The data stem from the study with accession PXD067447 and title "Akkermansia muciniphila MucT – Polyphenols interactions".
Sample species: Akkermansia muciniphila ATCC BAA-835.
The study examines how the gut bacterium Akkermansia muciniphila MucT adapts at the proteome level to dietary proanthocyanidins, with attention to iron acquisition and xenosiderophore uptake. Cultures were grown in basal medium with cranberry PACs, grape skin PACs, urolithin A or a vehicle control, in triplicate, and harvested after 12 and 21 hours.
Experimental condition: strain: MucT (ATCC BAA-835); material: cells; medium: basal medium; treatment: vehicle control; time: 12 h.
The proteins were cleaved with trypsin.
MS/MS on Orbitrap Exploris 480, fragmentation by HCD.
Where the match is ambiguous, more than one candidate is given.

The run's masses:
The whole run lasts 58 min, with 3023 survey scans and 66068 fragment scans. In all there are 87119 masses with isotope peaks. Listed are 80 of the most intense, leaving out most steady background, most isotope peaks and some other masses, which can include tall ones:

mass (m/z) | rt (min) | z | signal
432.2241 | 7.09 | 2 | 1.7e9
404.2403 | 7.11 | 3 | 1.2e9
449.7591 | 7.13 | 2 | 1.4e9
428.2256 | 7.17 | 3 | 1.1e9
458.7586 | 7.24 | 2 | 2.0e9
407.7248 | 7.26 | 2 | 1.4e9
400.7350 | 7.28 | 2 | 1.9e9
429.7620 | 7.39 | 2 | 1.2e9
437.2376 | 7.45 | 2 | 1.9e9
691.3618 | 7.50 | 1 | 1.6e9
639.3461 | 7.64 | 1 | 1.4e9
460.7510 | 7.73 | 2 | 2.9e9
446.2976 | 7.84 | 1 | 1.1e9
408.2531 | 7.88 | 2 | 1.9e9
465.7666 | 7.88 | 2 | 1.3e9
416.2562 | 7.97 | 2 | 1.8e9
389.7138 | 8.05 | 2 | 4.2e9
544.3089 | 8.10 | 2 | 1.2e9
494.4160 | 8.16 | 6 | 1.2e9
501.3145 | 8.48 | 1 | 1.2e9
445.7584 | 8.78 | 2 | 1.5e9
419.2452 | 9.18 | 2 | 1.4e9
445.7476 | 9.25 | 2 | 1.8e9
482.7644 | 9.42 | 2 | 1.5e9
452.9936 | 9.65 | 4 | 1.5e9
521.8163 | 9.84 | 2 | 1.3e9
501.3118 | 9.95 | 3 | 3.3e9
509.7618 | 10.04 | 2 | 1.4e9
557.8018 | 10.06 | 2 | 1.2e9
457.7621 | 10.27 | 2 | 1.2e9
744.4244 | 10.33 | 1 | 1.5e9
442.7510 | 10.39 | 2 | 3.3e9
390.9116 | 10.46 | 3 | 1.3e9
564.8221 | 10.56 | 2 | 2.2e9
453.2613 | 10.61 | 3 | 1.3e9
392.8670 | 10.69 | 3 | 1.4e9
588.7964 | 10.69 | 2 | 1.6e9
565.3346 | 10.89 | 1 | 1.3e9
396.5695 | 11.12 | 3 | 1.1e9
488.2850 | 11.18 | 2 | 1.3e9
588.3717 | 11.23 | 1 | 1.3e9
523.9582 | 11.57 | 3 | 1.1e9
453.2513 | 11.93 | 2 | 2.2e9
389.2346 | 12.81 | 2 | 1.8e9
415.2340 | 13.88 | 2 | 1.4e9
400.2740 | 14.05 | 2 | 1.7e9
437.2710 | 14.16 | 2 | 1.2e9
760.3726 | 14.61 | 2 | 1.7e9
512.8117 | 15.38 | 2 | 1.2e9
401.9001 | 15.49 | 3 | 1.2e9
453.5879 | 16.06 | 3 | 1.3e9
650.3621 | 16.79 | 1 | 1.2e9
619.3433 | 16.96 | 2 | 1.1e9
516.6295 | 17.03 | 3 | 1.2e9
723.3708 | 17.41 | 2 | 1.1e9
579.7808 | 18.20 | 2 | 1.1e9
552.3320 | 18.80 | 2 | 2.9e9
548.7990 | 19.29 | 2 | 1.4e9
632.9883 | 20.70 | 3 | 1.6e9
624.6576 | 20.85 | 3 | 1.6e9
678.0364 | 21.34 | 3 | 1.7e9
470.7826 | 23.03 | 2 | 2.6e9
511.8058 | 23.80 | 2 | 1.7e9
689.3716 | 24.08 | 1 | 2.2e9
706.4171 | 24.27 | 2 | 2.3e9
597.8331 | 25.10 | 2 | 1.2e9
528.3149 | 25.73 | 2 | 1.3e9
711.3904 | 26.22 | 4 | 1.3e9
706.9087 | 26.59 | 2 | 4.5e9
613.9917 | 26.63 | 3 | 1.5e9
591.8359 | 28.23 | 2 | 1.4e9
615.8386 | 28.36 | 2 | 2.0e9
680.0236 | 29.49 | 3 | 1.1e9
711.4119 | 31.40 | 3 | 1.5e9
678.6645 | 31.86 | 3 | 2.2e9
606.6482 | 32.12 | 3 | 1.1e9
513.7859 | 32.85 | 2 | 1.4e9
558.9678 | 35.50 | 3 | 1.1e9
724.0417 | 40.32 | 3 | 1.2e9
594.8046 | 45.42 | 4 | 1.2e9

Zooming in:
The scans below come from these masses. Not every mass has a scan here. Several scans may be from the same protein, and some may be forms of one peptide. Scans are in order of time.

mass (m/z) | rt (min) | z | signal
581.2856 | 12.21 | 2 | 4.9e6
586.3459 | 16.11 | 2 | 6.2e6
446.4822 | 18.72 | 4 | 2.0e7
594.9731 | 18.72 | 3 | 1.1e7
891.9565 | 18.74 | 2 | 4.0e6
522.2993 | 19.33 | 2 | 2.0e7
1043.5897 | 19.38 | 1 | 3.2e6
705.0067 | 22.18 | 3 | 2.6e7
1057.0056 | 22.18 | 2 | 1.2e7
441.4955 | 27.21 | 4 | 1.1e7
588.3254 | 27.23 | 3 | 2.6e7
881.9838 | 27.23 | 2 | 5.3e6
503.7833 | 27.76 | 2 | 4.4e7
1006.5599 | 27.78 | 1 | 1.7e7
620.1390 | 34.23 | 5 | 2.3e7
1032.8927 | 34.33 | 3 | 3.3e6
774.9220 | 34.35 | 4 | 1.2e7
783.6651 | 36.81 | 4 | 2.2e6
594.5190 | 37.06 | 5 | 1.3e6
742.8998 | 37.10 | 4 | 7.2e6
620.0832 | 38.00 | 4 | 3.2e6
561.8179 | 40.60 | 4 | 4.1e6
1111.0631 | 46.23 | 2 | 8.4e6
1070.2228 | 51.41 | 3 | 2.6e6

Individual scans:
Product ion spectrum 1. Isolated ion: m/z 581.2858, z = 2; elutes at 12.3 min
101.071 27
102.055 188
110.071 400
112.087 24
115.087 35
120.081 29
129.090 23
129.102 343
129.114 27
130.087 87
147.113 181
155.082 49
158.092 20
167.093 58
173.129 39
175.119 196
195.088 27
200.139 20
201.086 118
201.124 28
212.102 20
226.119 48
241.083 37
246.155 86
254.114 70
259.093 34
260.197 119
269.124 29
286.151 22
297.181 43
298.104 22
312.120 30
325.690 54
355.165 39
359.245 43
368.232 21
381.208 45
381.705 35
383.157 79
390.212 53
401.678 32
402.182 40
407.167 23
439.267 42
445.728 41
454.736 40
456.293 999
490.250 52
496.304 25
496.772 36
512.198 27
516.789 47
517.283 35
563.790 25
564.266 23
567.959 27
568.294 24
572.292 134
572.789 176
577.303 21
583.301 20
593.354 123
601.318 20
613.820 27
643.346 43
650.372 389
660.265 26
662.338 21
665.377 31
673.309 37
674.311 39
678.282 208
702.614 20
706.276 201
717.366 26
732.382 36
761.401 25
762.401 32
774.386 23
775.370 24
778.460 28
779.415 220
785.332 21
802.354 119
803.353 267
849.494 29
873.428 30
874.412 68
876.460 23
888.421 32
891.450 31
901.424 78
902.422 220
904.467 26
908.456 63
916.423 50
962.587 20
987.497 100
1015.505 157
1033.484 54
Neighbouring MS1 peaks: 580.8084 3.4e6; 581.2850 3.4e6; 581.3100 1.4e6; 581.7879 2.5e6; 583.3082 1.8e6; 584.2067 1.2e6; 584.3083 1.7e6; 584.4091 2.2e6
Identified fragments:
ion	m/z
y1+ +R	175.119
y2+ +A	246.155
y3+ +L	359.245
y4+ +P	456.293
y5+ +H	593.354
y5++	297.181
y6+ +G	650.372
y6++	325.690
y7+ +E	779.415
y7++	390.212
y8+ +E	908.456
y8++	454.736
y9++ +A	490.250
b3+ +[Gln->pyro-Glu]-QAA	254.114
b4+ +E	383.157
b5+ +E	512.198
b7+ +GH	706.276
b9+ +PL	916.423
y1-NH3+	158.092
y4-NH3+	439.267
y7-H2O+	761.401
y7-NH3+	762.401
y7-H2O++	381.208
y7-NH3++	381.705
y8-H2O++	445.728
b8-H2O+	785.332
a2+	155.082
a3+	226.119
a7+	678.282
a9+	888.421
GH-CO internal	167.093
GH internal	195.088
AE internal	201.086
EE-H2O internal	241.083
EE internal	259.093
Q immonium	101.071
E immonium	102.055
H immonium	110.071
R-NH3 immonium	112.087
R immonium	129.114
ID: [Gln->pyro-Glu]-QAAEEGHPLAR
Certainty: 99%
Other candidates: none
Protein: Sel1 domain protein repeat-containing protein (Amuc_2163, B2UPU2)

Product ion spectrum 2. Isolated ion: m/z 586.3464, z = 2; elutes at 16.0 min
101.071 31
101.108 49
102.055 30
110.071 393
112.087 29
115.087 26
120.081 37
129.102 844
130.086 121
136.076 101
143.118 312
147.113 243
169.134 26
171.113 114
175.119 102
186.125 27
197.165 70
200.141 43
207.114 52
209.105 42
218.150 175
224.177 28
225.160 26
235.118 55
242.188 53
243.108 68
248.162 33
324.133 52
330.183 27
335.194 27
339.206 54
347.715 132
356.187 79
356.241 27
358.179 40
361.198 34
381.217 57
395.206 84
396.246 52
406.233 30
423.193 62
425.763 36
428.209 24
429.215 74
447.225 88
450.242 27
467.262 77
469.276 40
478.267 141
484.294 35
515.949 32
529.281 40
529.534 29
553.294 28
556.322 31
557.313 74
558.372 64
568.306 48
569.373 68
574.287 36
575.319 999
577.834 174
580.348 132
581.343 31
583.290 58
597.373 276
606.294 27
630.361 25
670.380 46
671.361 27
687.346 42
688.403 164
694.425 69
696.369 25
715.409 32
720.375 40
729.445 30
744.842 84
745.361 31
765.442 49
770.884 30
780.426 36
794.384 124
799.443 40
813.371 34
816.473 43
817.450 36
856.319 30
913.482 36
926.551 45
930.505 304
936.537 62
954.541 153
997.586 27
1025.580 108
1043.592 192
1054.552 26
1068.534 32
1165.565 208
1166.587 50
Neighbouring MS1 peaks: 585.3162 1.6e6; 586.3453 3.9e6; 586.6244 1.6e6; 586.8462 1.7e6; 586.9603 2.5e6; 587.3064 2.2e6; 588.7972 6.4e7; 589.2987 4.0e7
Identified fragments:
ion	m/z
y1+ +K	147.113
y2+ +A	218.150
y3+ +Y	381.217
y4+ +P	478.267
y5+ +P	575.319
y6+ +L	688.403
y8+ +NQ	930.505
y9+ +L	1043.592
b2+ +KL	242.188
b4+ +NQ	484.294
b5+ +L	597.373
b6+ +P	694.425
b6++	347.715
b7++ +P	396.246
b8+ +Y	954.541
b9+ +A	1025.580
y1-H2O+	129.102
y1-NH3+	130.086
y2-H2O+	200.141
y7-NH3+	799.443
y8-NH3+	913.482
b2-H2O+	224.177
b2-NH3+	225.160
b3-NH3+	339.206
b4-NH3+	467.262
b5-NH3+	580.348
b8-H2O+	936.537
a1+	101.108
a8+	926.551
a9+	997.586
p-NH3++	577.834
NQ internal	243.108
PPY internal	358.179
PPYA internal	429.215
LNQL internal	469.276
Q immonium	101.071
Y immonium	136.076
ID: KLNQLPPYAK
Certainty: 99%
Other candidates: none
Protein: Sel1 domain protein repeat-containing protein (Amuc_2163, B2UPU2)

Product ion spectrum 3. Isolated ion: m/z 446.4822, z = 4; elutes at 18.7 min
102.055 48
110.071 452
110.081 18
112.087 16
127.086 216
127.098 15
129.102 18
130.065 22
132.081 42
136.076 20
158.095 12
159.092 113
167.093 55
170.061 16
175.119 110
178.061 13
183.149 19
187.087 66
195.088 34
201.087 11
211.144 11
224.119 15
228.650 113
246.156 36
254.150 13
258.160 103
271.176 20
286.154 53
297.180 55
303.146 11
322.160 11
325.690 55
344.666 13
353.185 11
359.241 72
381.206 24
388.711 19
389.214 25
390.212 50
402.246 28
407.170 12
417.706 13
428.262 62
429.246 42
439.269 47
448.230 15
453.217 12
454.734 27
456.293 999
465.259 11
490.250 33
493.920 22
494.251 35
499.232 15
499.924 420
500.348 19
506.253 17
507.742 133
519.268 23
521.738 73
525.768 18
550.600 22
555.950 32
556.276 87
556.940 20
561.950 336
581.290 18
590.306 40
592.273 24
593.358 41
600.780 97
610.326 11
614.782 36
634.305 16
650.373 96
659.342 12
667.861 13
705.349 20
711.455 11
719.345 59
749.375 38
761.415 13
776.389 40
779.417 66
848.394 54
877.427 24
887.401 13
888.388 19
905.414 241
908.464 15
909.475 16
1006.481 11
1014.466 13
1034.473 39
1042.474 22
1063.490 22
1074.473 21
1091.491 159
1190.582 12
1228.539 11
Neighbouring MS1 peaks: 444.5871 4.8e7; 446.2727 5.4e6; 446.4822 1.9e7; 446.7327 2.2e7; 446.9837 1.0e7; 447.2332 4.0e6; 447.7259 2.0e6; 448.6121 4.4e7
Compared with scan 1, this peptide measures about 621.34 Da heavier. Shared peaks include scan 1's y5++, y6+, y6++, y7+, y7++, y8+, y8++ and y9++.
Identified fragments:
ion	m/z
y1+ +R	175.119
y2+ +A	246.156
y3+ +L	359.241
y4+ +P	456.293
y4++	228.650
y5+ +H	593.358
y5++	297.180
y6+ +G	650.373
y6++	325.690
y7+ +E	779.417
y7++	390.212
y8+ +E	908.464
y8++	454.734
y9++ +A	490.250
y10++ +A	525.768
y12++ +RQ	667.861
y13++ +Y	749.375
y13+++	499.924
y14+++ +W	561.950
b2+ +VW	286.154
y1-NH3+	158.095
y4-NH3+	439.269
y7-H2O+	761.415
y7-H2O++	381.206
y11-NH3++	581.290
y12-NH3++	659.342
a2+	258.160
GH-CO internal	167.093
PL-CO internal	183.149
GH internal	195.088
AE internal	201.087
PL internal	211.144
YRQ internal	448.230
WYR internal	506.253
YRQA internal	519.268
E immonium	102.055
H immonium	110.071
R-NH3 immonium	112.087
Y immonium	136.076
W immonium	159.092
y8+ M+1	909.475
ID: VWYRQAAEEGHPLAR
Certainty: 99%
Other candidates: none
Protein: Sel1 domain protein repeat-containing protein (Amuc_2163, B2UPU2)

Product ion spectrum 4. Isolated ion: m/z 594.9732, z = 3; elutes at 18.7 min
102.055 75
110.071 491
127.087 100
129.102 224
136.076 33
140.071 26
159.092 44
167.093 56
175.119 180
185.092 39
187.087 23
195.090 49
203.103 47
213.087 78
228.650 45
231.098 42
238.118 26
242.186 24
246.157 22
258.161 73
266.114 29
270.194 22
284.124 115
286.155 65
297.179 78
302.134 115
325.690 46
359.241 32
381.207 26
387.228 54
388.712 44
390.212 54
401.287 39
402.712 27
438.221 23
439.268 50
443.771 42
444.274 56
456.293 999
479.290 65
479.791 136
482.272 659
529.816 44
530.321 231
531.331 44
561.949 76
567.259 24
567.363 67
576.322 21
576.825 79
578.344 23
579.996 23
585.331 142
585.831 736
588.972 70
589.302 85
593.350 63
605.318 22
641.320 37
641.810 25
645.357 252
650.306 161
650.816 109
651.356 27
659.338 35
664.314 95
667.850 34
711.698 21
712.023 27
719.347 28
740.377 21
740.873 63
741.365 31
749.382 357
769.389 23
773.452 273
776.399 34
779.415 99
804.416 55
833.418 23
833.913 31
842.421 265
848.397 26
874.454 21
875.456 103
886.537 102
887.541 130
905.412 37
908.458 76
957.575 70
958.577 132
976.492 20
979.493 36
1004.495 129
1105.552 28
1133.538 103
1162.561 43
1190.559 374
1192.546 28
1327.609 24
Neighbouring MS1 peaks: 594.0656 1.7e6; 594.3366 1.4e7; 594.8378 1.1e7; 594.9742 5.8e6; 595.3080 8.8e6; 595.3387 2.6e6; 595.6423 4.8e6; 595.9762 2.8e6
Same neutral mass as scan 3, in a different charge state and at about the same time. Recurring here: scan 3's y5++, y6++, y7+, y7++, y8+, y12++, y13++ and y14+++.
Identified fragments:
ion	m/z
y1+ +R	175.119
y2+ +A	246.157
y3+ +L	359.241
y4+ +P	456.293
y4++	228.650
y5+ +H	593.350
y5++	297.179
y6++ +G	325.690
y7+ +E	779.415
y7++	390.212
y8+ +E	908.458
y9+ +A	979.493
y12++ +RQA	667.850
y13++ +Y	749.382
y14++ +W	842.421
y14+++	561.949
b2+ +VW	286.155
b4+ +YR	605.318
b6+ +QA	804.416
b6++	402.712
b7+ +A	875.456
b8+ +E	1004.495
b9+ +E	1133.538
b10+ +G	1190.559
b11+ +H	1327.609
b11++	664.314
y4-NH3+	439.268
y5-NH3+	576.322
y7-H2O++	381.207
y12-NH3++	659.338
y13-H2O++	740.377
y13-NH3++	740.873
y14-H2O++	833.418
y14-NH3++	833.913
a2+	258.161
a10+	1162.561
p-H2O+++	588.972
p-NH3+++	589.302
GH-CO internal	167.093
GH internal	195.090
E immonium	102.055
H immonium	110.071
Y immonium	136.076
W immonium	159.092
ID: VWYRQAAEEGHPLAR
Certainty: 99%
Other candidates: none
Protein: Sel1 domain protein repeat-containing protein (Amuc_2163, B2UPU2)
Likely co-fragmented peptide: ETALKDEIIR [z=2] - b2+ 231.098, b3+ 302.134, y3+ 401.287, y5+ 645.357, y6+ 773.452, y7+ 886.537, y8+ 957.575

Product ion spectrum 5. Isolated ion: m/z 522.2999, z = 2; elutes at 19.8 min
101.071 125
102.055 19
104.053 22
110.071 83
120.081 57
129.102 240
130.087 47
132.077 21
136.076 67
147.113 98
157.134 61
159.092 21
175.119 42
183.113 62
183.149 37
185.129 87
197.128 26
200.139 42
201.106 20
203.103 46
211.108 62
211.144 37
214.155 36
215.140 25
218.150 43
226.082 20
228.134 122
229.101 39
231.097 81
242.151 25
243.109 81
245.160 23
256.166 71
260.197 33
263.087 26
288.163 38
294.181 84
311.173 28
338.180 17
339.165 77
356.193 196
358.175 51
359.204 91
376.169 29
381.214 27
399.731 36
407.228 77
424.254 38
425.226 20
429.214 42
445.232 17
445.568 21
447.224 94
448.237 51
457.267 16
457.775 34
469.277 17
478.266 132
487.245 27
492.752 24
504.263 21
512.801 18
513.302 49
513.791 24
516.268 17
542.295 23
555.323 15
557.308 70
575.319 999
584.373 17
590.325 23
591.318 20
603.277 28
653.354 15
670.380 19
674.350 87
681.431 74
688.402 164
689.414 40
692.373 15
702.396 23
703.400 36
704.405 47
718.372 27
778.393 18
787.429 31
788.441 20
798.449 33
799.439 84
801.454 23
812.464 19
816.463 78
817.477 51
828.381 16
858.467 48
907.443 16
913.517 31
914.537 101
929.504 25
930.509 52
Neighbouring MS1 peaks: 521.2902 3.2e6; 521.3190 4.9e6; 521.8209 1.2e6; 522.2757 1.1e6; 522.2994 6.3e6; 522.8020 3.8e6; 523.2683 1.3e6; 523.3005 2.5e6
Compared with scan 2, this peptide measures about 128.09 Da lighter. The peaks in common include that scan's y1+, y2+, y3+, y4+, y5+, y6+ and y8+. Shifted by that mass: scan 2's b4+ to 356.193 (b3+ here), b5+ to 469.277 (b4+ here).
Identified fragments:
ion	m/z
y1+ +K	147.113
y2+ +A	218.150
y3+ +Y	381.214
y4+ +P	478.266
y5+ +P	575.319
y5++	288.163
y6+ +L	688.402
y7+ +Q	816.463
y8+ +N	930.509
b2+ +LN	228.134
b3+ +Q	356.193
b4+ +L	469.277
y1-H2O+	129.102
y1-NH3+	130.087
y7-NH3+	799.439
b2-NH3+	211.108
b3-H2O+	338.180
b3-NH3+	339.165
a2+	200.139
LP-CO internal	183.149
LP internal	211.144
QL-CO internal	214.155
QL internal	242.151
NQ internal	243.109
PPY internal	358.175
PPYA internal	429.214
Q immonium	101.071
Y immonium	136.076
ID: LNQLPPYAK
Certainty: 99%
Other candidates: none
Protein: Sel1 domain protein repeat-containing protein (Amuc_2163, B2UPU2)

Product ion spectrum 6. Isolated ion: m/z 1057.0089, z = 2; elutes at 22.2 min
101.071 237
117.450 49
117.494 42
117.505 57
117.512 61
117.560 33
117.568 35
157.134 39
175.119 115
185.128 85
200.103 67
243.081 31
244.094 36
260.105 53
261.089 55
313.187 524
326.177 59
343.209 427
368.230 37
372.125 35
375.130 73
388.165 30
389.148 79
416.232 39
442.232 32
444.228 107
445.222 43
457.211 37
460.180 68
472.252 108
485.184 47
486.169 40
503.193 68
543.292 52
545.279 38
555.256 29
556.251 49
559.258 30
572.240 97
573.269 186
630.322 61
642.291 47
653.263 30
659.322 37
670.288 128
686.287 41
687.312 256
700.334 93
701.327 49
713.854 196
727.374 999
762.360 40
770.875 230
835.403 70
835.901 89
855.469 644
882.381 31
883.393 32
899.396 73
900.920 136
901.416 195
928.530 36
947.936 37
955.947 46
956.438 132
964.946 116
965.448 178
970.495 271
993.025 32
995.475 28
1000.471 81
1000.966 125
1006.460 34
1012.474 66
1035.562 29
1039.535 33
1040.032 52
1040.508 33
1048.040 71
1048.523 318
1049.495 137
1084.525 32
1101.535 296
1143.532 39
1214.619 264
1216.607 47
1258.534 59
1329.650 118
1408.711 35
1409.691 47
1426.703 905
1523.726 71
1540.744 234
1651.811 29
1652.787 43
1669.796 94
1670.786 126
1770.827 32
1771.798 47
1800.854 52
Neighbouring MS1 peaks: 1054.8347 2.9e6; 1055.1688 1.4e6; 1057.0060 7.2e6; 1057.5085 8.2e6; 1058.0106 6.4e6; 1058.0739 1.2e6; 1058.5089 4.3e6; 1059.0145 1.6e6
Identified fragments:
ion	m/z
y1+ +R	175.119
y3+ +PA	343.209
y4+ +E	472.252
y5+ +A	543.292
y6+ +S	630.322
y7+ +P	727.374
y8+ +K	855.469
y9+ +D	970.495
y10+ +M	1101.535
y11+ +L	1214.619
y12+ +D	1329.650
y13+ +P	1426.703
y13++	713.854
y14+ +N	1540.744
y14++	770.875
y15+ +E	1669.796
y15++	835.403
y16++ +M	900.920
y17++ +Q	964.946
y18++ +A	1000.471
b2+ +LA	185.128
b3+ +Q	313.187
b4+ +M	444.228
b5+ +E	573.269
b6+ +N	687.312
b8+ +PD	899.396
b9+ +L	1012.474
b10+ +M	1143.532
b11+ +D	1258.534
y14-NH3+	1523.726
y14-NH3++	762.360
y17-H2O++	955.947
y17-NH3++	956.438
b5-H2O+	555.256
b5-NH3+	556.251
b6-NH3+	670.288
a2+	157.134
a4+	416.232
a5+	545.279
a6+	659.322
AQ internal	200.103
ME-H2O internal	243.081
EN internal	244.094
QM internal	260.105
ME internal	261.089
QME internal	389.148
PDLM internal	457.211
QMEN internal	503.193
PDLMD internal	572.240
PDLMDK internal	700.334
Q immonium	101.071
y15++ M+1	835.901
y16++ M+1	901.416
y17++ M+1	965.448
y18++ M+1	1000.966
y15+ M+1	1670.786
ID: LAQMENPDLMDKPSAEPAR
Certainty: 99%
Other candidates: none
Protein: Sel1 domain protein repeat-containing protein (Amuc_2163, B2UPU2)

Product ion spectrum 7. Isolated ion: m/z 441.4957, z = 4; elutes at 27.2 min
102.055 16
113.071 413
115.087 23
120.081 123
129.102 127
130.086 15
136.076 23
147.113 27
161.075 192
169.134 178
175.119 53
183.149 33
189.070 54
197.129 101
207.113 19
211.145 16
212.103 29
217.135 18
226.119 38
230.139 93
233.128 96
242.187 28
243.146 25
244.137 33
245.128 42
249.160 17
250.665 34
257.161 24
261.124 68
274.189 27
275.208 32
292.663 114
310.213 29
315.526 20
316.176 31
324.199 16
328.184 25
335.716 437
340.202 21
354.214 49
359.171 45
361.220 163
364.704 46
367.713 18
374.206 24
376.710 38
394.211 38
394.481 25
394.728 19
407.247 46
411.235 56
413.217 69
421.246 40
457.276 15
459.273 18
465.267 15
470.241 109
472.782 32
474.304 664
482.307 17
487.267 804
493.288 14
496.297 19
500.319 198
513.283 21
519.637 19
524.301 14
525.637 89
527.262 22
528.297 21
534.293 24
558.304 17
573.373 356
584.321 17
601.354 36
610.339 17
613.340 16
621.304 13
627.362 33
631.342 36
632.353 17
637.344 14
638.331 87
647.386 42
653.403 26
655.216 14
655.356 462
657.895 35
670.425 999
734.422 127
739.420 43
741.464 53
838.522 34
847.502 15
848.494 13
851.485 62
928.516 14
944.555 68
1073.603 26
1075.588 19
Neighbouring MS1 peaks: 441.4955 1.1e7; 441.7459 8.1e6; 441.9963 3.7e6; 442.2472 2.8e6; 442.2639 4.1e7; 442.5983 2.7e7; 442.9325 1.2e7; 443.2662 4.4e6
Identified fragments:
ion	m/z
y1+ +K	147.113
y2+ +K	275.208
y4+ +PQ	500.319
y4++	250.665
y5+ +F	647.386
y5++	324.199
y6+ +S	734.422
y6++	367.713
y7+ +L	847.502
y8+ +P	944.555
y8++	472.782
y8+++	315.526
y9+ +E	1073.603
y10++ +K	601.354
y11++ +L	657.895
y12++ +Y	739.420
y12+++	493.288
y13+++ +P	525.637
y13++++	394.481
b2+ +GM	189.070
y1-H2O+	129.102
y1-NH3+	130.086
y4-H2O+	482.307
y9-H2O++	528.297
a2+	161.075
E immonium	102.055
F immonium	120.081
Y immonium	136.076
y13++++ M+1	394.728
ID: GMPYLKEPLSFPQKK
Certainty: 99%
Other candidates: none
Protein: Sel1 domain protein repeat-containing protein (Amuc_2163, B2UPU2)
Likely co-fragmented peptide: KNPFPAPVLSVR [z=3] - y1+ 175.119, b2+ 243.146, y2+ 274.189, y3+ 361.220, y4+ 474.304, b4+ 487.267, y5+ 573.373, b5+ 584.321, b6+ 655.356, y6+ 670.425, y7+ 741.464, y8+ 838.522

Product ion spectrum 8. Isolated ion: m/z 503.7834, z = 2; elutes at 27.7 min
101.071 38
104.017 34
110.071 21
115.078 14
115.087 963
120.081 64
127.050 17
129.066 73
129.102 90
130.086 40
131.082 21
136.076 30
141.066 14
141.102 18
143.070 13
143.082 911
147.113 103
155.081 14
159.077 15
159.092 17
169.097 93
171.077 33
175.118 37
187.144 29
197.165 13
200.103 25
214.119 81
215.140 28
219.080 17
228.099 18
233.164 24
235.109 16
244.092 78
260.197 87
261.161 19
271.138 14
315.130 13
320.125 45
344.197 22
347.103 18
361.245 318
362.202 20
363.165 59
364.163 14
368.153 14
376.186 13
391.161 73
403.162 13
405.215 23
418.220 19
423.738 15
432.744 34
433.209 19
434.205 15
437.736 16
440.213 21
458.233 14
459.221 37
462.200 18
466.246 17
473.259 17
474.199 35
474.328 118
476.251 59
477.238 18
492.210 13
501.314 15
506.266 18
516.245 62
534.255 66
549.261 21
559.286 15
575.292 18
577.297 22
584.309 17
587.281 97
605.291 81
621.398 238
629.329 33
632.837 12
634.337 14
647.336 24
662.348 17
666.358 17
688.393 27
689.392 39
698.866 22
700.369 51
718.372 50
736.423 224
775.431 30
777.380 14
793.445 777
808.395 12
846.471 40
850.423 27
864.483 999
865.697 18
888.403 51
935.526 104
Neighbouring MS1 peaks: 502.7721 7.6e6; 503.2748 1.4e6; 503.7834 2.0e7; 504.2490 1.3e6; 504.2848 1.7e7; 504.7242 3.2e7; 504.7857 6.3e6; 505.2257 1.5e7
Identified fragments:
ion	m/z
y1+ +K	147.113
y2+ +L	260.197
y3+ +T	361.245
y4+ +I	474.328
y5+ +F	621.398
y6+ +D	736.423
y7+ +G	793.445
y8+ +A	864.483
y8++	432.744
y9+ +A	935.526
b2+ +AA	143.082
b3+ +A	214.119
b4+ +G	271.138
y1-H2O+	129.102
y1-NH3+	130.086
y7-H2O+	775.431
y8-H2O+	846.471
y8-H2O++	423.738
b5-H2O+	368.153
a2+	115.087
AG-CO internal	101.071
AG internal	129.066
IT-CO internal	187.144
AAG internal	200.103
IT internal	215.140
FI-CO internal	233.164
AGD internal	244.092
FI internal	261.161
AAGD internal	315.130
GDF internal	320.125
DFI internal	376.186
AGDF internal	391.161
GDFI internal	433.209
DFIT internal	477.238
F immonium	120.081
ID: AAAGDFITLK
Certainty: 99%
Other candidates: none
Protein: Sel1 domain protein repeat-containing protein (Amuc_2163, B2UPU2)

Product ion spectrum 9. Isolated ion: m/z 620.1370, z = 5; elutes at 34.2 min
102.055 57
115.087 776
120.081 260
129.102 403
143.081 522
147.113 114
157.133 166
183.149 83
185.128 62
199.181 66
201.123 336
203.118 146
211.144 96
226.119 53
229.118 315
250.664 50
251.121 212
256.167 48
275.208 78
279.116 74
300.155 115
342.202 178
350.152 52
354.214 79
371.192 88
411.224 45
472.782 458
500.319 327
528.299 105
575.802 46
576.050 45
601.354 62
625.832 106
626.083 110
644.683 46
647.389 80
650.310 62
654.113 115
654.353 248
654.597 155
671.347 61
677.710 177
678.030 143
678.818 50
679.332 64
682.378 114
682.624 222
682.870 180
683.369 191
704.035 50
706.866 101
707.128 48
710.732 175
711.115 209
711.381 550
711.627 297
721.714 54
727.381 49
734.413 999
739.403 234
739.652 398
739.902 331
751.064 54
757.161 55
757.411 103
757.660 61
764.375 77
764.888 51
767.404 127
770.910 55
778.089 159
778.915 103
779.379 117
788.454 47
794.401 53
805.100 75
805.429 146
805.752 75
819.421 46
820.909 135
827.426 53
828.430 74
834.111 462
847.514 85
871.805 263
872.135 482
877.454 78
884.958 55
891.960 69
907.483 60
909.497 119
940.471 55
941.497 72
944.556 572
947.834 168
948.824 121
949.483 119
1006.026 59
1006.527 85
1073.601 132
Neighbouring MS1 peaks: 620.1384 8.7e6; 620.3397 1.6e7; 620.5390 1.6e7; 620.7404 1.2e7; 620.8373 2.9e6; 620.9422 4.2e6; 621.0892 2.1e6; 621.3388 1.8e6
Against scan 7, the neutral mass is about 1333.69 Da heavier. The peaks in common include that scan's y4++, y5+, y6+, y7+, y8+, y8++, y9+ and y10++.
Identified fragments:
ion	m/z
y1+ +K	147.113
y2+ +K	275.208
y4+ +PQ	500.319
y4++	250.664
y5+ +F	647.389
y6+ +S	734.413
y7+ +L	847.514
y8+ +P	944.556
y8++	472.782
y9+ +E	1073.601
y10++ +K	601.354
y17+++	683.369
y18+++ +D	721.714
y19+++ +H	767.404
y20+++ +L	805.100
y21+++ +S	834.111
y22+++ +L	871.805
y23+++ +L	909.497
y24+++ +D	947.834
b2+ +AA	143.081
b3+ +L	256.167
b4+ +D	371.192
b16++	891.960
b25+++	941.497
y1-H2O+	129.102
y9-H2O++	528.299
a2+	115.087
AL-CO internal	157.133
PL-CO internal	183.149
AL internal	185.128
LS internal	201.123
PL internal	211.144
PQ internal	226.119
LD internal	229.118
ALD internal	300.155
LDL internal	342.202
PQK internal	354.214
E immonium	102.055
F immonium	120.081
y20+++ M+1	805.429
y22+++ M+1	872.135
ID: AALDLLSLHDERGMPYLKEPLSFPQKK
Certainty: 99%
Other candidates: none
Protein: Sel1 domain protein repeat-containing protein (Amuc_2163, B2UPU2)

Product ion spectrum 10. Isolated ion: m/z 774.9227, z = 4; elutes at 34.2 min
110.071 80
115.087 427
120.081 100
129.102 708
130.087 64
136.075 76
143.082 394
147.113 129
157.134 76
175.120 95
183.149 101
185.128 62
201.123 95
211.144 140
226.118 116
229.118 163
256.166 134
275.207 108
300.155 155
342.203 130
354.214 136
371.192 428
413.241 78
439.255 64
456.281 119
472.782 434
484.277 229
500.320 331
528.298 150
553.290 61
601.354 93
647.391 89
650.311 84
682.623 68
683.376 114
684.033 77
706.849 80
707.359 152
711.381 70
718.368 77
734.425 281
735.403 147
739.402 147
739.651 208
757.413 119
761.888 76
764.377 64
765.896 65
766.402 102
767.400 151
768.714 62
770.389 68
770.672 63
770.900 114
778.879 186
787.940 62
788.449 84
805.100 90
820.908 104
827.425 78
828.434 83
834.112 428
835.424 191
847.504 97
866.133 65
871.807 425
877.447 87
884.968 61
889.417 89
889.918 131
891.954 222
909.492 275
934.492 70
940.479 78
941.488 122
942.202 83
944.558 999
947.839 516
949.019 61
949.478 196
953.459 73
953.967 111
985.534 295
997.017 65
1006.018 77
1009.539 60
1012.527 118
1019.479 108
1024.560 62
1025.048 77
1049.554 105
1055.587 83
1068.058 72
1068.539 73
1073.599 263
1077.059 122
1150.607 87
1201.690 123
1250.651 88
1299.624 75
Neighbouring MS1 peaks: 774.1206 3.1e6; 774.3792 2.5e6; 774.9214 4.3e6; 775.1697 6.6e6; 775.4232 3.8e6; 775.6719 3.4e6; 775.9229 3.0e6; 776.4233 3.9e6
Same neutral mass as scan 9, at another charge and at about the same time. The peaks in common include scan 9's y10++, y17+++, y19+++, y20+++, y21+++, y22+++, y23+++ and y24+++.
Identified fragments:
ion	m/z
y1+ +K	147.113
y2+ +K	275.207
y4+ +PQ	500.320
y5+ +F	647.391
y6+ +S	734.425
y7+ +L	847.504
y8+ +P	944.558
y8++	472.782
y9+ +E	1073.599
y10+ +K	1201.690
y10++	601.354
y13++ +PYL	787.940
y17++	1024.560
y17+++	683.376
y19++ +HD	1150.607
y19+++	767.400
y20+++ +L	805.100
y21++ +S	1250.651
y21+++	834.112
y22+++ +L	871.807
y23+++ +L	909.492
y24+++ +D	947.839
y25+++ +L	985.534
y25++++	739.402
b2+ +AA	143.082
b3+ +L	256.166
b4+ +D	371.192
b5+ +L	484.277
b10+	1049.554
b14++	761.888
b16++ +PY	891.954
b18++ +LK	1012.527
b19++ +E	1077.059
b19+++	718.368
b25+++	941.488
y1-H2O+	129.102
y1-NH3+	130.087
y9-H2O+	1055.587
y9-H2O++	528.298
b19-H2O++	1068.058
b19-NH3++	1068.539
a2+	115.087
a5+	456.281
p-NH3++++	770.672
AL-CO internal	157.134
PL-CO internal	183.149
AL internal	185.128
LS internal	201.123
PL internal	211.144
PQ internal	226.118
LD internal	229.118
ALD internal	300.155
LDL internal	342.203
PQK internal	354.214
ALDL internal	413.241
H immonium	110.071
F immonium	120.081
Y immonium	136.075
y25++++ M+1	739.651
y13++ M+1	788.449
ID: AALDLLSLHDERGMPYLKEPLSFPQKK
Certainty: 99%
Other candidates: none
Protein: Sel1 domain protein repeat-containing protein (Amuc_2163, B2UPU2)

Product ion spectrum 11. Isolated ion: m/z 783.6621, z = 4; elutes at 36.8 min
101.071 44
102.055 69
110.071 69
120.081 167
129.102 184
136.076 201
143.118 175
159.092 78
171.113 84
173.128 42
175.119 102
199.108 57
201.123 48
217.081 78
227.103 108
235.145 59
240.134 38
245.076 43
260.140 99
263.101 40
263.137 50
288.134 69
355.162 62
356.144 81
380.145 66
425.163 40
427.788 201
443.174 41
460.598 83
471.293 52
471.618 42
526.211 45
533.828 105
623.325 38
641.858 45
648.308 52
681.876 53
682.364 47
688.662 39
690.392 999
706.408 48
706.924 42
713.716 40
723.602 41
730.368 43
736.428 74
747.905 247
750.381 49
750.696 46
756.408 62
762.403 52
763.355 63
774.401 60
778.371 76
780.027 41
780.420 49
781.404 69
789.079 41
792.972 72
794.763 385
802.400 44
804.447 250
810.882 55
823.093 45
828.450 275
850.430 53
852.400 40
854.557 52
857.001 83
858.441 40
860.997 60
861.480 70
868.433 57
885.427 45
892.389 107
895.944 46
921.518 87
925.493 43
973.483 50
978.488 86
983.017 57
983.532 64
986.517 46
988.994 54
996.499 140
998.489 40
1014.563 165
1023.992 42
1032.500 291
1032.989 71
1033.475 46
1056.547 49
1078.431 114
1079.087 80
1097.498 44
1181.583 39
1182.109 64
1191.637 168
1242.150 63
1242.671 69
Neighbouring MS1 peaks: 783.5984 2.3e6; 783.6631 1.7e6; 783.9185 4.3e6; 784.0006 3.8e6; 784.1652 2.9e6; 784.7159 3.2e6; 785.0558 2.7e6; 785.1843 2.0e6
Identified fragments:
ion	m/z
y1+ +R	175.119
y14++	736.428
y15++ +L	792.972
y16++ +Q	857.001
y17++ +E	921.518
y18++ +W	1014.563
y20+++ +EQ	762.403
y21++ +P	1191.637
y21+++	794.763
y22++ +T	1242.150
y22+++	828.450
y23+++ +V	861.480
b2+ +GI	171.113
b7+	750.381
b27+++	986.517
y12-NH3++	641.858
b3-H2O+	240.134
a2+	143.118
PEQ internal	355.162
SEY internal	380.145
Q immonium	101.071
E immonium	102.055
Y immonium	136.076
W immonium	159.092
ID: GISEYVTPEQWEQLTATLRKKAQGGNAR
Certainty: 90%
Other candidates: none
Protein: Sel1 domain protein repeat-containing protein (Amuc_2163, B2UPU2)

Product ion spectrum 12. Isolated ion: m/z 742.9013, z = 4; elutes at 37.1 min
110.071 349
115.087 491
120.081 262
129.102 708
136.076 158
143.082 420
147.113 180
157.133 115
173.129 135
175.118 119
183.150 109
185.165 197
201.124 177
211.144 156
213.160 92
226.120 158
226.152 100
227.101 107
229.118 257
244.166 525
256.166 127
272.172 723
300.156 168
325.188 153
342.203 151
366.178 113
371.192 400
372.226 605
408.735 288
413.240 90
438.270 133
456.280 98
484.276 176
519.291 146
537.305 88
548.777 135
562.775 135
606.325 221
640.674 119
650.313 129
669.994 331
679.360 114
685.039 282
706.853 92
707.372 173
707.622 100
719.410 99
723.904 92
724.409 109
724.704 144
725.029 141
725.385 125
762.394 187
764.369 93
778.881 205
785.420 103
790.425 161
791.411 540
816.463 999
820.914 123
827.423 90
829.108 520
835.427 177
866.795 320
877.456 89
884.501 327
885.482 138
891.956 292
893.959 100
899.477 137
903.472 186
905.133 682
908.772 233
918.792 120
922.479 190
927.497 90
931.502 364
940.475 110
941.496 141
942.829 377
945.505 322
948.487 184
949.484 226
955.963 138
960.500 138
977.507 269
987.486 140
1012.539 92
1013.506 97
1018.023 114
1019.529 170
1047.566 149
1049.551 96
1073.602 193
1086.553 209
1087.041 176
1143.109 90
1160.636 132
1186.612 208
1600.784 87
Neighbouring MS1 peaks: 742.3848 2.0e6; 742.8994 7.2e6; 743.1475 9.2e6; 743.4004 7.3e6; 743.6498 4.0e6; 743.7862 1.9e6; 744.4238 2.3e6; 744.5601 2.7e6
Compared with scan 9, this peptide measures about 128.07 Da lighter. Recurring here: that scan's b2+, b3+, b4+, b16++, b25+++ and y1+. Shifted by that mass, divided by the ion's charge: that scan's y6+ to 606.325 (y5+ here), y8++ to 408.735 (y7++ here), y10++ to 537.305 (y9++ here), y17+++ to 640.674 (y16+++ here), y19+++ to 724.704 (y18+++ here).
Identified fragments:
ion	m/z
y1+ +K	147.113
y3+ +PQ	372.226
y4+ +F	519.291
y5+ +S	606.325
y6+ +L	719.410
y7+ +P	816.463
y7++	408.735
y8+ +E	945.505
y9+ +K	1073.602
y9++	537.305
y12++ +PYL	723.904
y16++	960.500
y16+++	640.674
y17++ +D	1018.023
y18++ +H	1086.553
y18+++	724.704
y19++ +L	1143.109
y19+++	762.394
y20++ +S	1186.612
y20+++	791.411
y21+++ +L	829.108
y22+++ +L	866.795
y23+++ +D	905.133
y24+++ +L	942.829
b2+ +AA	143.082
b3+ +L	256.166
b4+ +D	371.192
b5+ +L	484.276
b10+	1049.551
b16++	891.956
b17++ +L	948.487
b18++ +K	1012.539
b25+++	941.496
y1-H2O+	129.102
y8-H2O+	927.497
a2+	115.087
a5+	456.280
LS-CO internal	173.129
PL-CO internal	183.150
LS internal	201.124
PL internal	211.144
PQ internal	226.120
EP internal	227.101
LD internal	229.118
ALD internal	300.156
LDL internal	342.203
LHD internal	366.178
ALDL internal	413.240
H immonium	110.071
F immonium	120.081
Y immonium	136.076
y12++ M+1	724.409
ID: AALDLLSLHDERGMPYLKEPLSFPQK
Certainty: 90%
Other candidates: none
Protein: Sel1 domain protein repeat-containing protein (Amuc_2163, B2UPU2)

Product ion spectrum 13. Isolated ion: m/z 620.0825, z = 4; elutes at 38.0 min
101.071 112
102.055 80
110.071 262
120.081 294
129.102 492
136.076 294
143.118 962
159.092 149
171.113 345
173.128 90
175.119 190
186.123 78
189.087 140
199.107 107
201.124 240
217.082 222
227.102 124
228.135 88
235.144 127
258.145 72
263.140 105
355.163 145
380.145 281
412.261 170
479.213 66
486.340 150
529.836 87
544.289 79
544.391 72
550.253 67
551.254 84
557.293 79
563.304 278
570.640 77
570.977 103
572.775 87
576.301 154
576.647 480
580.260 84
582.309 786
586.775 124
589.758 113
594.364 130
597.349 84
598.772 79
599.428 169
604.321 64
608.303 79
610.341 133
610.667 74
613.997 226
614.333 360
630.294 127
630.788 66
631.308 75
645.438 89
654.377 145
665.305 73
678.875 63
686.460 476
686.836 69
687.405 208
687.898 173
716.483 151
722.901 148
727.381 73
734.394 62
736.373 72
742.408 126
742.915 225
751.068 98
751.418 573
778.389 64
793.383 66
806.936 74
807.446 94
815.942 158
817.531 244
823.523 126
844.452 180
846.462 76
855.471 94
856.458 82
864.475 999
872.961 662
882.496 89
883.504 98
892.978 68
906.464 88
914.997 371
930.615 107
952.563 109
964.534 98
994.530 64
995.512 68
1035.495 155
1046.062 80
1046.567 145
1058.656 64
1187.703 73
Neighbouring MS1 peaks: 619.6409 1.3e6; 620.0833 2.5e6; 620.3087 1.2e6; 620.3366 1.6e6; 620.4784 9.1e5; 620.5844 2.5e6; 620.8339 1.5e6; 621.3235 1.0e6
Compared with scan 11, the neutral mass is about 654.32 Da lighter. Recurring here: scan 11's b2+. Moved by the same mass, divided by the ion's charge: scan 11's y16++ to 529.836 (y9++ here), y17++ to 594.364 (y10++ here), y18++ to 687.405 (y11++ here), y21++ to 864.475 (y14++ here), y21+++ to 576.647 (y14+++ here).
Identified fragments:
ion	m/z
y4+	544.391
y5+ +T	645.438
y6+ +A	716.483
y7+ +T	817.531
y8+ +L	930.615
y9+ +Q	1058.656
y9++	529.836
y10+ +E	1187.703
y10++	594.364
y11++ +W	687.405
y12++ +Q	751.418
y13++ +E	815.942
y14++ +P	864.475
y14+++	576.647
y15++ +T	914.997
y15+++	610.341
y16++ +V	964.534
y17++ +Y	1046.062
y20+++ +ISE	807.446
b2+ +GI	171.113
b3+ +S	258.145
b5+ +EY	550.253
y1-H2O+	129.102
y11-NH3++	678.875
y12-H2O++	742.408
y12-NH3++	742.915
y13-H2O++	806.936
y14-H2O++	855.471
b6-H2O+	631.308
a2+	143.118
PEQ internal	355.163
SEY internal	380.145
SEYV internal	479.213
Q immonium	101.071
E immonium	102.055
Y immonium	136.076
W immonium	159.092
y17++ M+1	1046.567
ID: GISEYVTPEQWEQLTATLRKK
Certainty: 99%
Other candidates: none
Protein: Sel1 domain protein repeat-containing protein (Amuc_2163, B2UPU2)

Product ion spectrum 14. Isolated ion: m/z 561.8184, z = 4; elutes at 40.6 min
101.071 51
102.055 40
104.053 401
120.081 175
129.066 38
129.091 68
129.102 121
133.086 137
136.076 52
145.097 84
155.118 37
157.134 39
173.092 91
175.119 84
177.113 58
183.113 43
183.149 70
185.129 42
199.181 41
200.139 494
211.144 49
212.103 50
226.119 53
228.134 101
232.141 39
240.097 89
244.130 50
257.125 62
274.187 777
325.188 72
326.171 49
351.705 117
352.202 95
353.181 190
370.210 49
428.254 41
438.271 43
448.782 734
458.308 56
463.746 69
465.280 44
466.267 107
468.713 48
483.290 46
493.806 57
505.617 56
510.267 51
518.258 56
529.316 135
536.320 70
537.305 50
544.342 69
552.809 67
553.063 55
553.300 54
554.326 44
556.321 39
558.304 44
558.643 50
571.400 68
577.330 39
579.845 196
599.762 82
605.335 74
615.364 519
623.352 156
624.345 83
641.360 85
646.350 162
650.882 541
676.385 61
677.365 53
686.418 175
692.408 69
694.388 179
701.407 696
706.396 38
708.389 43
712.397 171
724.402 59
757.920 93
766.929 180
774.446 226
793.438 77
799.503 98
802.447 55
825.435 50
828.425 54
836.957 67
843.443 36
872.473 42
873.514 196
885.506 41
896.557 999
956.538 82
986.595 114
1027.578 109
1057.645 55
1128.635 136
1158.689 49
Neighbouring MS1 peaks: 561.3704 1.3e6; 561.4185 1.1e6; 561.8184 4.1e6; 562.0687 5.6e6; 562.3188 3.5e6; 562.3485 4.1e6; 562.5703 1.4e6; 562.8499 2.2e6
Identified fragments:
ion	m/z
y1+ +R	175.119
y2+ +V	274.187
y4+ +ED	518.258
y5+ +K	646.350
y6+ +K	774.446
y7+ +V	873.514
y8+ +L	986.595
y8++	493.806
y9+ +A	1057.645
y9++	529.316
y10+ +T	1158.689
y10++	579.845
y11++ +A	615.364
y12++ +A	650.882
y13++ +T	701.407
y14++ +M	766.929
y15++ +A	802.447
b2+ +QQ	257.125
b3+ +L	370.210
b4+ +L	483.290
b5+ +A	554.326
b6+ +S	641.360
b7+ +A	712.397
b8+ +M	843.443
y7-H2O++	428.254
y13-H2O++	692.408
y14-H2O++	757.920
y15-H2O++	793.438
y16-H2O++	836.957
y17-H2O++	872.473
b2-NH3+	240.097
b3-H2O+	352.202
b3-NH3+	353.181
b4-H2O+	465.280
b4-NH3+	466.267
b5-H2O+	536.320
b5-NH3+	537.305
b6-H2O+	623.352
b6-NH3+	624.345
b7-H2O+	694.388
b8-H2O+	825.435
a1+	101.071
TA-CO internal	145.097
LA-CO internal	157.134
TA internal	173.092
LA internal	185.129
TAA-H2O internal	226.119
TAA internal	244.130
E immonium	102.055
M immonium	104.053
ID: QQLLASAMTAATALVKKEDVR
Certainty: 99%
Other candidates: none
Protein: Sel1 domain protein repeat-containing protein (Amuc_2163, B2UPU2)
Likely co-fragmented peptide: NIPLDLGLLR [z=2] - b2+ 228.134, b3+ 325.188, b4+ 438.271, y4+ 458.308, b5+ 553.300, y6+ 686.418, y7+ 799.503, y8+ 896.557

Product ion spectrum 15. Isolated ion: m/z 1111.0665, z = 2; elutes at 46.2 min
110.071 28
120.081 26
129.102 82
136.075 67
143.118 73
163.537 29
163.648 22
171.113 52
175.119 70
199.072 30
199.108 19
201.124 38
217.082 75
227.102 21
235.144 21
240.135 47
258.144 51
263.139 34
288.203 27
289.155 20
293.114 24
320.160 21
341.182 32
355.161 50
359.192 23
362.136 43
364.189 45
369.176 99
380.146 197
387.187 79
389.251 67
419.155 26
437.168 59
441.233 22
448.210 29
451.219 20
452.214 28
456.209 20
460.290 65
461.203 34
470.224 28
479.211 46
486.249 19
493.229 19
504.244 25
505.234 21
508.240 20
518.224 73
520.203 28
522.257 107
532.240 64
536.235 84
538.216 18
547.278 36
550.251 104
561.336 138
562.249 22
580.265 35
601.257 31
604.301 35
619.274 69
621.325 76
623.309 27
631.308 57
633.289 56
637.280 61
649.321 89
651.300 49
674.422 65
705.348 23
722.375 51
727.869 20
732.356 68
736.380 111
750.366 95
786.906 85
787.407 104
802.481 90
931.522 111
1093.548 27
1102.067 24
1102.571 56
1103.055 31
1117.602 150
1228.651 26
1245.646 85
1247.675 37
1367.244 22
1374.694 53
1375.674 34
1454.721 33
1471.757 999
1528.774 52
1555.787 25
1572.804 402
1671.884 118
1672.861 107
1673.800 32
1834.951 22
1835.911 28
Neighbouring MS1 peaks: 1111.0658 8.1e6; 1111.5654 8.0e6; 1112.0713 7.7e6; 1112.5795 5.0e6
Compared with scan 13, the neutral mass is about 256.18 Da lighter. Recurring here: that scan's b2+, b3+ and b5+. Moved by the same mass: scan 13's y4+ to 288.203 (y2+ here), y5+ to 389.251 (y3+ here), y6+ to 460.290 (y4+ here), y7+ to 561.336 (y5+ here), y8+ to 674.422 (y6+ here).
Identified fragments:
ion	m/z
y1+ +R	175.119
y2+ +L	288.203
y3+ +T	389.251
y4+ +A	460.290
y5+ +T	561.336
y6+ +L	674.422
y7+ +Q	802.481
y8+ +E	931.522
y9+ +W	1117.602
y10+ +Q	1245.646
y11+ +E	1374.694
y12+ +P	1471.757
y12++	736.380
y13+ +T	1572.804
y13++	786.906
y14+ +V	1671.884
y15+ +Y	1834.951
b2+ +GI	171.113
b3+ +S	258.144
b4+ +E	387.187
b5+ +Y	550.251
b6+ +V	649.321
b7+ +T	750.366
y12-NH3+	1454.721
y12-NH3++	727.869
y13-NH3+	1555.787
b3-H2O+	240.135
b4-H2O+	369.176
b5-H2O+	532.240
b6-H2O+	631.308
b7-H2O+	732.356
a2+	143.118
a4+	359.192
a5+	522.257
a6+	621.325
a7+	722.375
p-H2O++	1102.067
SE-H2O internal	199.072
TP internal	199.108
IS internal	201.124
SE internal	217.082
PE internal	227.102
YV-CO internal	235.144
YV internal	263.139
EY internal	293.114
PEQ internal	355.161
SEY-H2O internal	362.136
YVT internal	364.189
SEY internal	380.146
TPEQ internal	456.209
SEYV internal	479.211
ISEY internal	493.229
Y immonium	136.075
y13++ M+1	787.407
p-H2O++ M+1	1102.571
ID: GISEYVTPEQWEQLTATLR
Certainty: 99%
Other candidates: none
Protein: Sel1 domain protein repeat-containing protein (Amuc_2163, B2UPU2)

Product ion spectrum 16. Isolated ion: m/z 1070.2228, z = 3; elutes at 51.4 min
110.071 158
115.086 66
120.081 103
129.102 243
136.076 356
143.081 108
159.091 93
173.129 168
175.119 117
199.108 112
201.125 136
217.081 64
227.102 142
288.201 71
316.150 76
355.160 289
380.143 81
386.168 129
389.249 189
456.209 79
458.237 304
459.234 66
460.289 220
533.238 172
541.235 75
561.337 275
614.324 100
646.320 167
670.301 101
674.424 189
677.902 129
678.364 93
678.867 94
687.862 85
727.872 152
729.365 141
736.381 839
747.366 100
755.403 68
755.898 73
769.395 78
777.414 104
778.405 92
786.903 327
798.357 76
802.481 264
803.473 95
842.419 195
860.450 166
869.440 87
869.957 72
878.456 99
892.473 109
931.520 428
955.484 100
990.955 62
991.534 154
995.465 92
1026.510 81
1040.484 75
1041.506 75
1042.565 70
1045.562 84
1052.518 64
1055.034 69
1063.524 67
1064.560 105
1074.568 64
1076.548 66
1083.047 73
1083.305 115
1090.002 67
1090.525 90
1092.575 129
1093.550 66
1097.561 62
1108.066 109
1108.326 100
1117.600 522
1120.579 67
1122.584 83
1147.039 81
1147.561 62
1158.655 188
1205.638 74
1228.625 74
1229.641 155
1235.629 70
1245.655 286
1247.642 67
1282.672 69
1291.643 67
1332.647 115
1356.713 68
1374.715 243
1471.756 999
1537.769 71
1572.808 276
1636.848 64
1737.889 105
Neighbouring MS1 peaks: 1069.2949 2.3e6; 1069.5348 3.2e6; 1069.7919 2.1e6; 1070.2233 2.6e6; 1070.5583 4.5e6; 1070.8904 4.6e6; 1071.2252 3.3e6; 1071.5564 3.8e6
Relative to scan 15, this peptide measures about 987.53 Da heavier. Recurring here: that scan's y7+, y8+, y9+, y10+, y12+, y12++, y13+ and y13++. Shifted by that mass: scan 15's b2+ to 1158.655 (b12+ here), b4+ to 1374.715 (b14+ here), b5+ to 1537.769 (b15+ here), b6+ to 1636.848 (b16+ here), b7+ to 1737.889 (b17+ here).
Identified fragments:
ion	m/z
y1+ +R	175.119
y2+ +L	288.201
y3+ +T	389.249
y4+ +A	460.289
y5+ +T	561.337
y6+ +L	674.424
y7+ +Q	802.481
y8+ +E	931.520
y9+ +W	1117.600
y10+ +Q	1245.655
y12+ +PE	1471.756
y12++	736.381
y13+ +T	1572.808
y13++	786.903
b2+ +AA	143.081
b5+ +AGD	386.168
b6+ +F	533.238
b7+ +I	646.320
b8+ +T	747.366
b9+ +L	860.450
b11+ +KG	1045.562
b12+ +I	1158.655
b14+ +SE	1374.715
b14++	687.862
b15+ +Y	1537.769
b15++	769.395
b16+ +V	1636.848
b17+ +T	1737.889
b17++	869.440
y10-NH3+	1228.625
y10-H2O++	614.324
y12-NH3++	727.872
y13-NH3++	778.405
b8-H2O+	729.365
b14-H2O+	1356.713
b14-H2O++	678.867
a2+	115.086
p-NH3+++	1064.560
IS-CO internal	173.129
TP internal	199.108
IS internal	201.125
SE internal	217.081
PE internal	227.102
PEQ internal	355.160
SEY internal	380.143
TPEQ internal	456.209
F immonium	120.081
Y immonium	136.076
W immonium	159.091
ID: AAAGDFITLKGISEYVTPEQWEQLTATLR
Certainty: 99%
Other candidates: none
Protein: Sel1 domain protein repeat-containing protein (Amuc_2163, B2UPU2)

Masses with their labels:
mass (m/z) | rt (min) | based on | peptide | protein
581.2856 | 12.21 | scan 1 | [Gln->pyro-Glu]-QAAEEGHPLAR | Sel1 domain protein repeat-containing protein (B2UPU2)
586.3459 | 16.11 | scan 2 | KLNQLPPYAK | Sel1 domain protein repeat-containing protein (B2UPU2)
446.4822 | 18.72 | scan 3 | VWYRQAAEEGHPLAR | Sel1 domain protein repeat-containing protein (B2UPU2)
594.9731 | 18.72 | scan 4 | VWYRQAAEEGHPLAR | Sel1 domain protein repeat-containing protein (B2UPU2)
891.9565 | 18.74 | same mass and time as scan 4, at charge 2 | VWYRQAAEEGHPLAR | Sel1 domain protein repeat-containing protein (B2UPU2)
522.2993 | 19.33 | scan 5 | LNQLPPYAK | Sel1 domain protein repeat-containing protein (B2UPU2)
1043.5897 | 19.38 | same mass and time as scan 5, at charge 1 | LNQLPPYAK | Sel1 domain protein repeat-containing protein (B2UPU2)
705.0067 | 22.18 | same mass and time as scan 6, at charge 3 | LAQMENPDLMDKPSAEPAR | Sel1 domain protein repeat-containing protein (B2UPU2)
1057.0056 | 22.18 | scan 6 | LAQMENPDLMDKPSAEPAR | Sel1 domain protein repeat-containing protein (B2UPU2)
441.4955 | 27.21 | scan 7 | GMPYLKEPLSFPQKK | Sel1 domain protein repeat-containing protein (B2UPU2)
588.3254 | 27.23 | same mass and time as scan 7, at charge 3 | GMPYLKEPLSFPQKK | Sel1 domain protein repeat-containing protein (B2UPU2)
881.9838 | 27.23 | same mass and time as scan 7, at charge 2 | GMPYLKEPLSFPQKK | Sel1 domain protein repeat-containing protein (B2UPU2)
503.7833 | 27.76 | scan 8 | AAAGDFITLK | Sel1 domain protein repeat-containing protein (B2UPU2)
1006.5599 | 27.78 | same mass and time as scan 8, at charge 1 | AAAGDFITLK | Sel1 domain protein repeat-containing protein (B2UPU2)
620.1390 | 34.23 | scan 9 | AALDLLSLHDERGMPYLKEPLSFPQKK | Sel1 domain protein repeat-containing protein (B2UPU2)
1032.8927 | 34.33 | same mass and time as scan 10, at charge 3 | AALDLLSLHDERGMPYLKEPLSFPQKK | Sel1 domain protein repeat-containing protein (B2UPU2)
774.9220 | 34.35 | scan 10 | AALDLLSLHDERGMPYLKEPLSFPQKK | Sel1 domain protein repeat-containing protein (B2UPU2)
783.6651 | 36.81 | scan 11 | GISEYVTPEQWEQLTATLRKKAQGGNAR | Sel1 domain protein repeat-containing protein (B2UPU2)
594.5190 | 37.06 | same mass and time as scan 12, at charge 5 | AALDLLSLHDERGMPYLKEPLSFPQK | Sel1 domain protein repeat-containing protein (B2UPU2)
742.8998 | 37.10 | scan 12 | AALDLLSLHDERGMPYLKEPLSFPQK | Sel1 domain protein repeat-containing protein (B2UPU2)
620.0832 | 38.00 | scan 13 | GISEYVTPEQWEQLTATLRKK | Sel1 domain protein repeat-containing protein (B2UPU2)
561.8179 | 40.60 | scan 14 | QQLLASAMTAATALVKKEDVR | Sel1 domain protein repeat-containing protein (B2UPU2)
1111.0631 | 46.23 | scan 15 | GISEYVTPEQWEQLTATLR | Sel1 domain protein repeat-containing protein (B2UPU2)
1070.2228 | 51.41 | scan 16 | AAAGDFITLKGISEYVTPEQWEQLTATLR | Sel1 domain protein repeat-containing protein (B2UPU2)

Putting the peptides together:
- Scans 1, 2, 3, 4, 5, 6, 7, 8, 9, 10, 11, 12, 13, 14, 15 and 16: 14 peptides of Sel1 domain protein repeat-containing protein (Amuc_2163, B2UPU2). These scans cover residues 344-379, 426-440, 443-461, 471-508 and 736-756 of its 920 residues.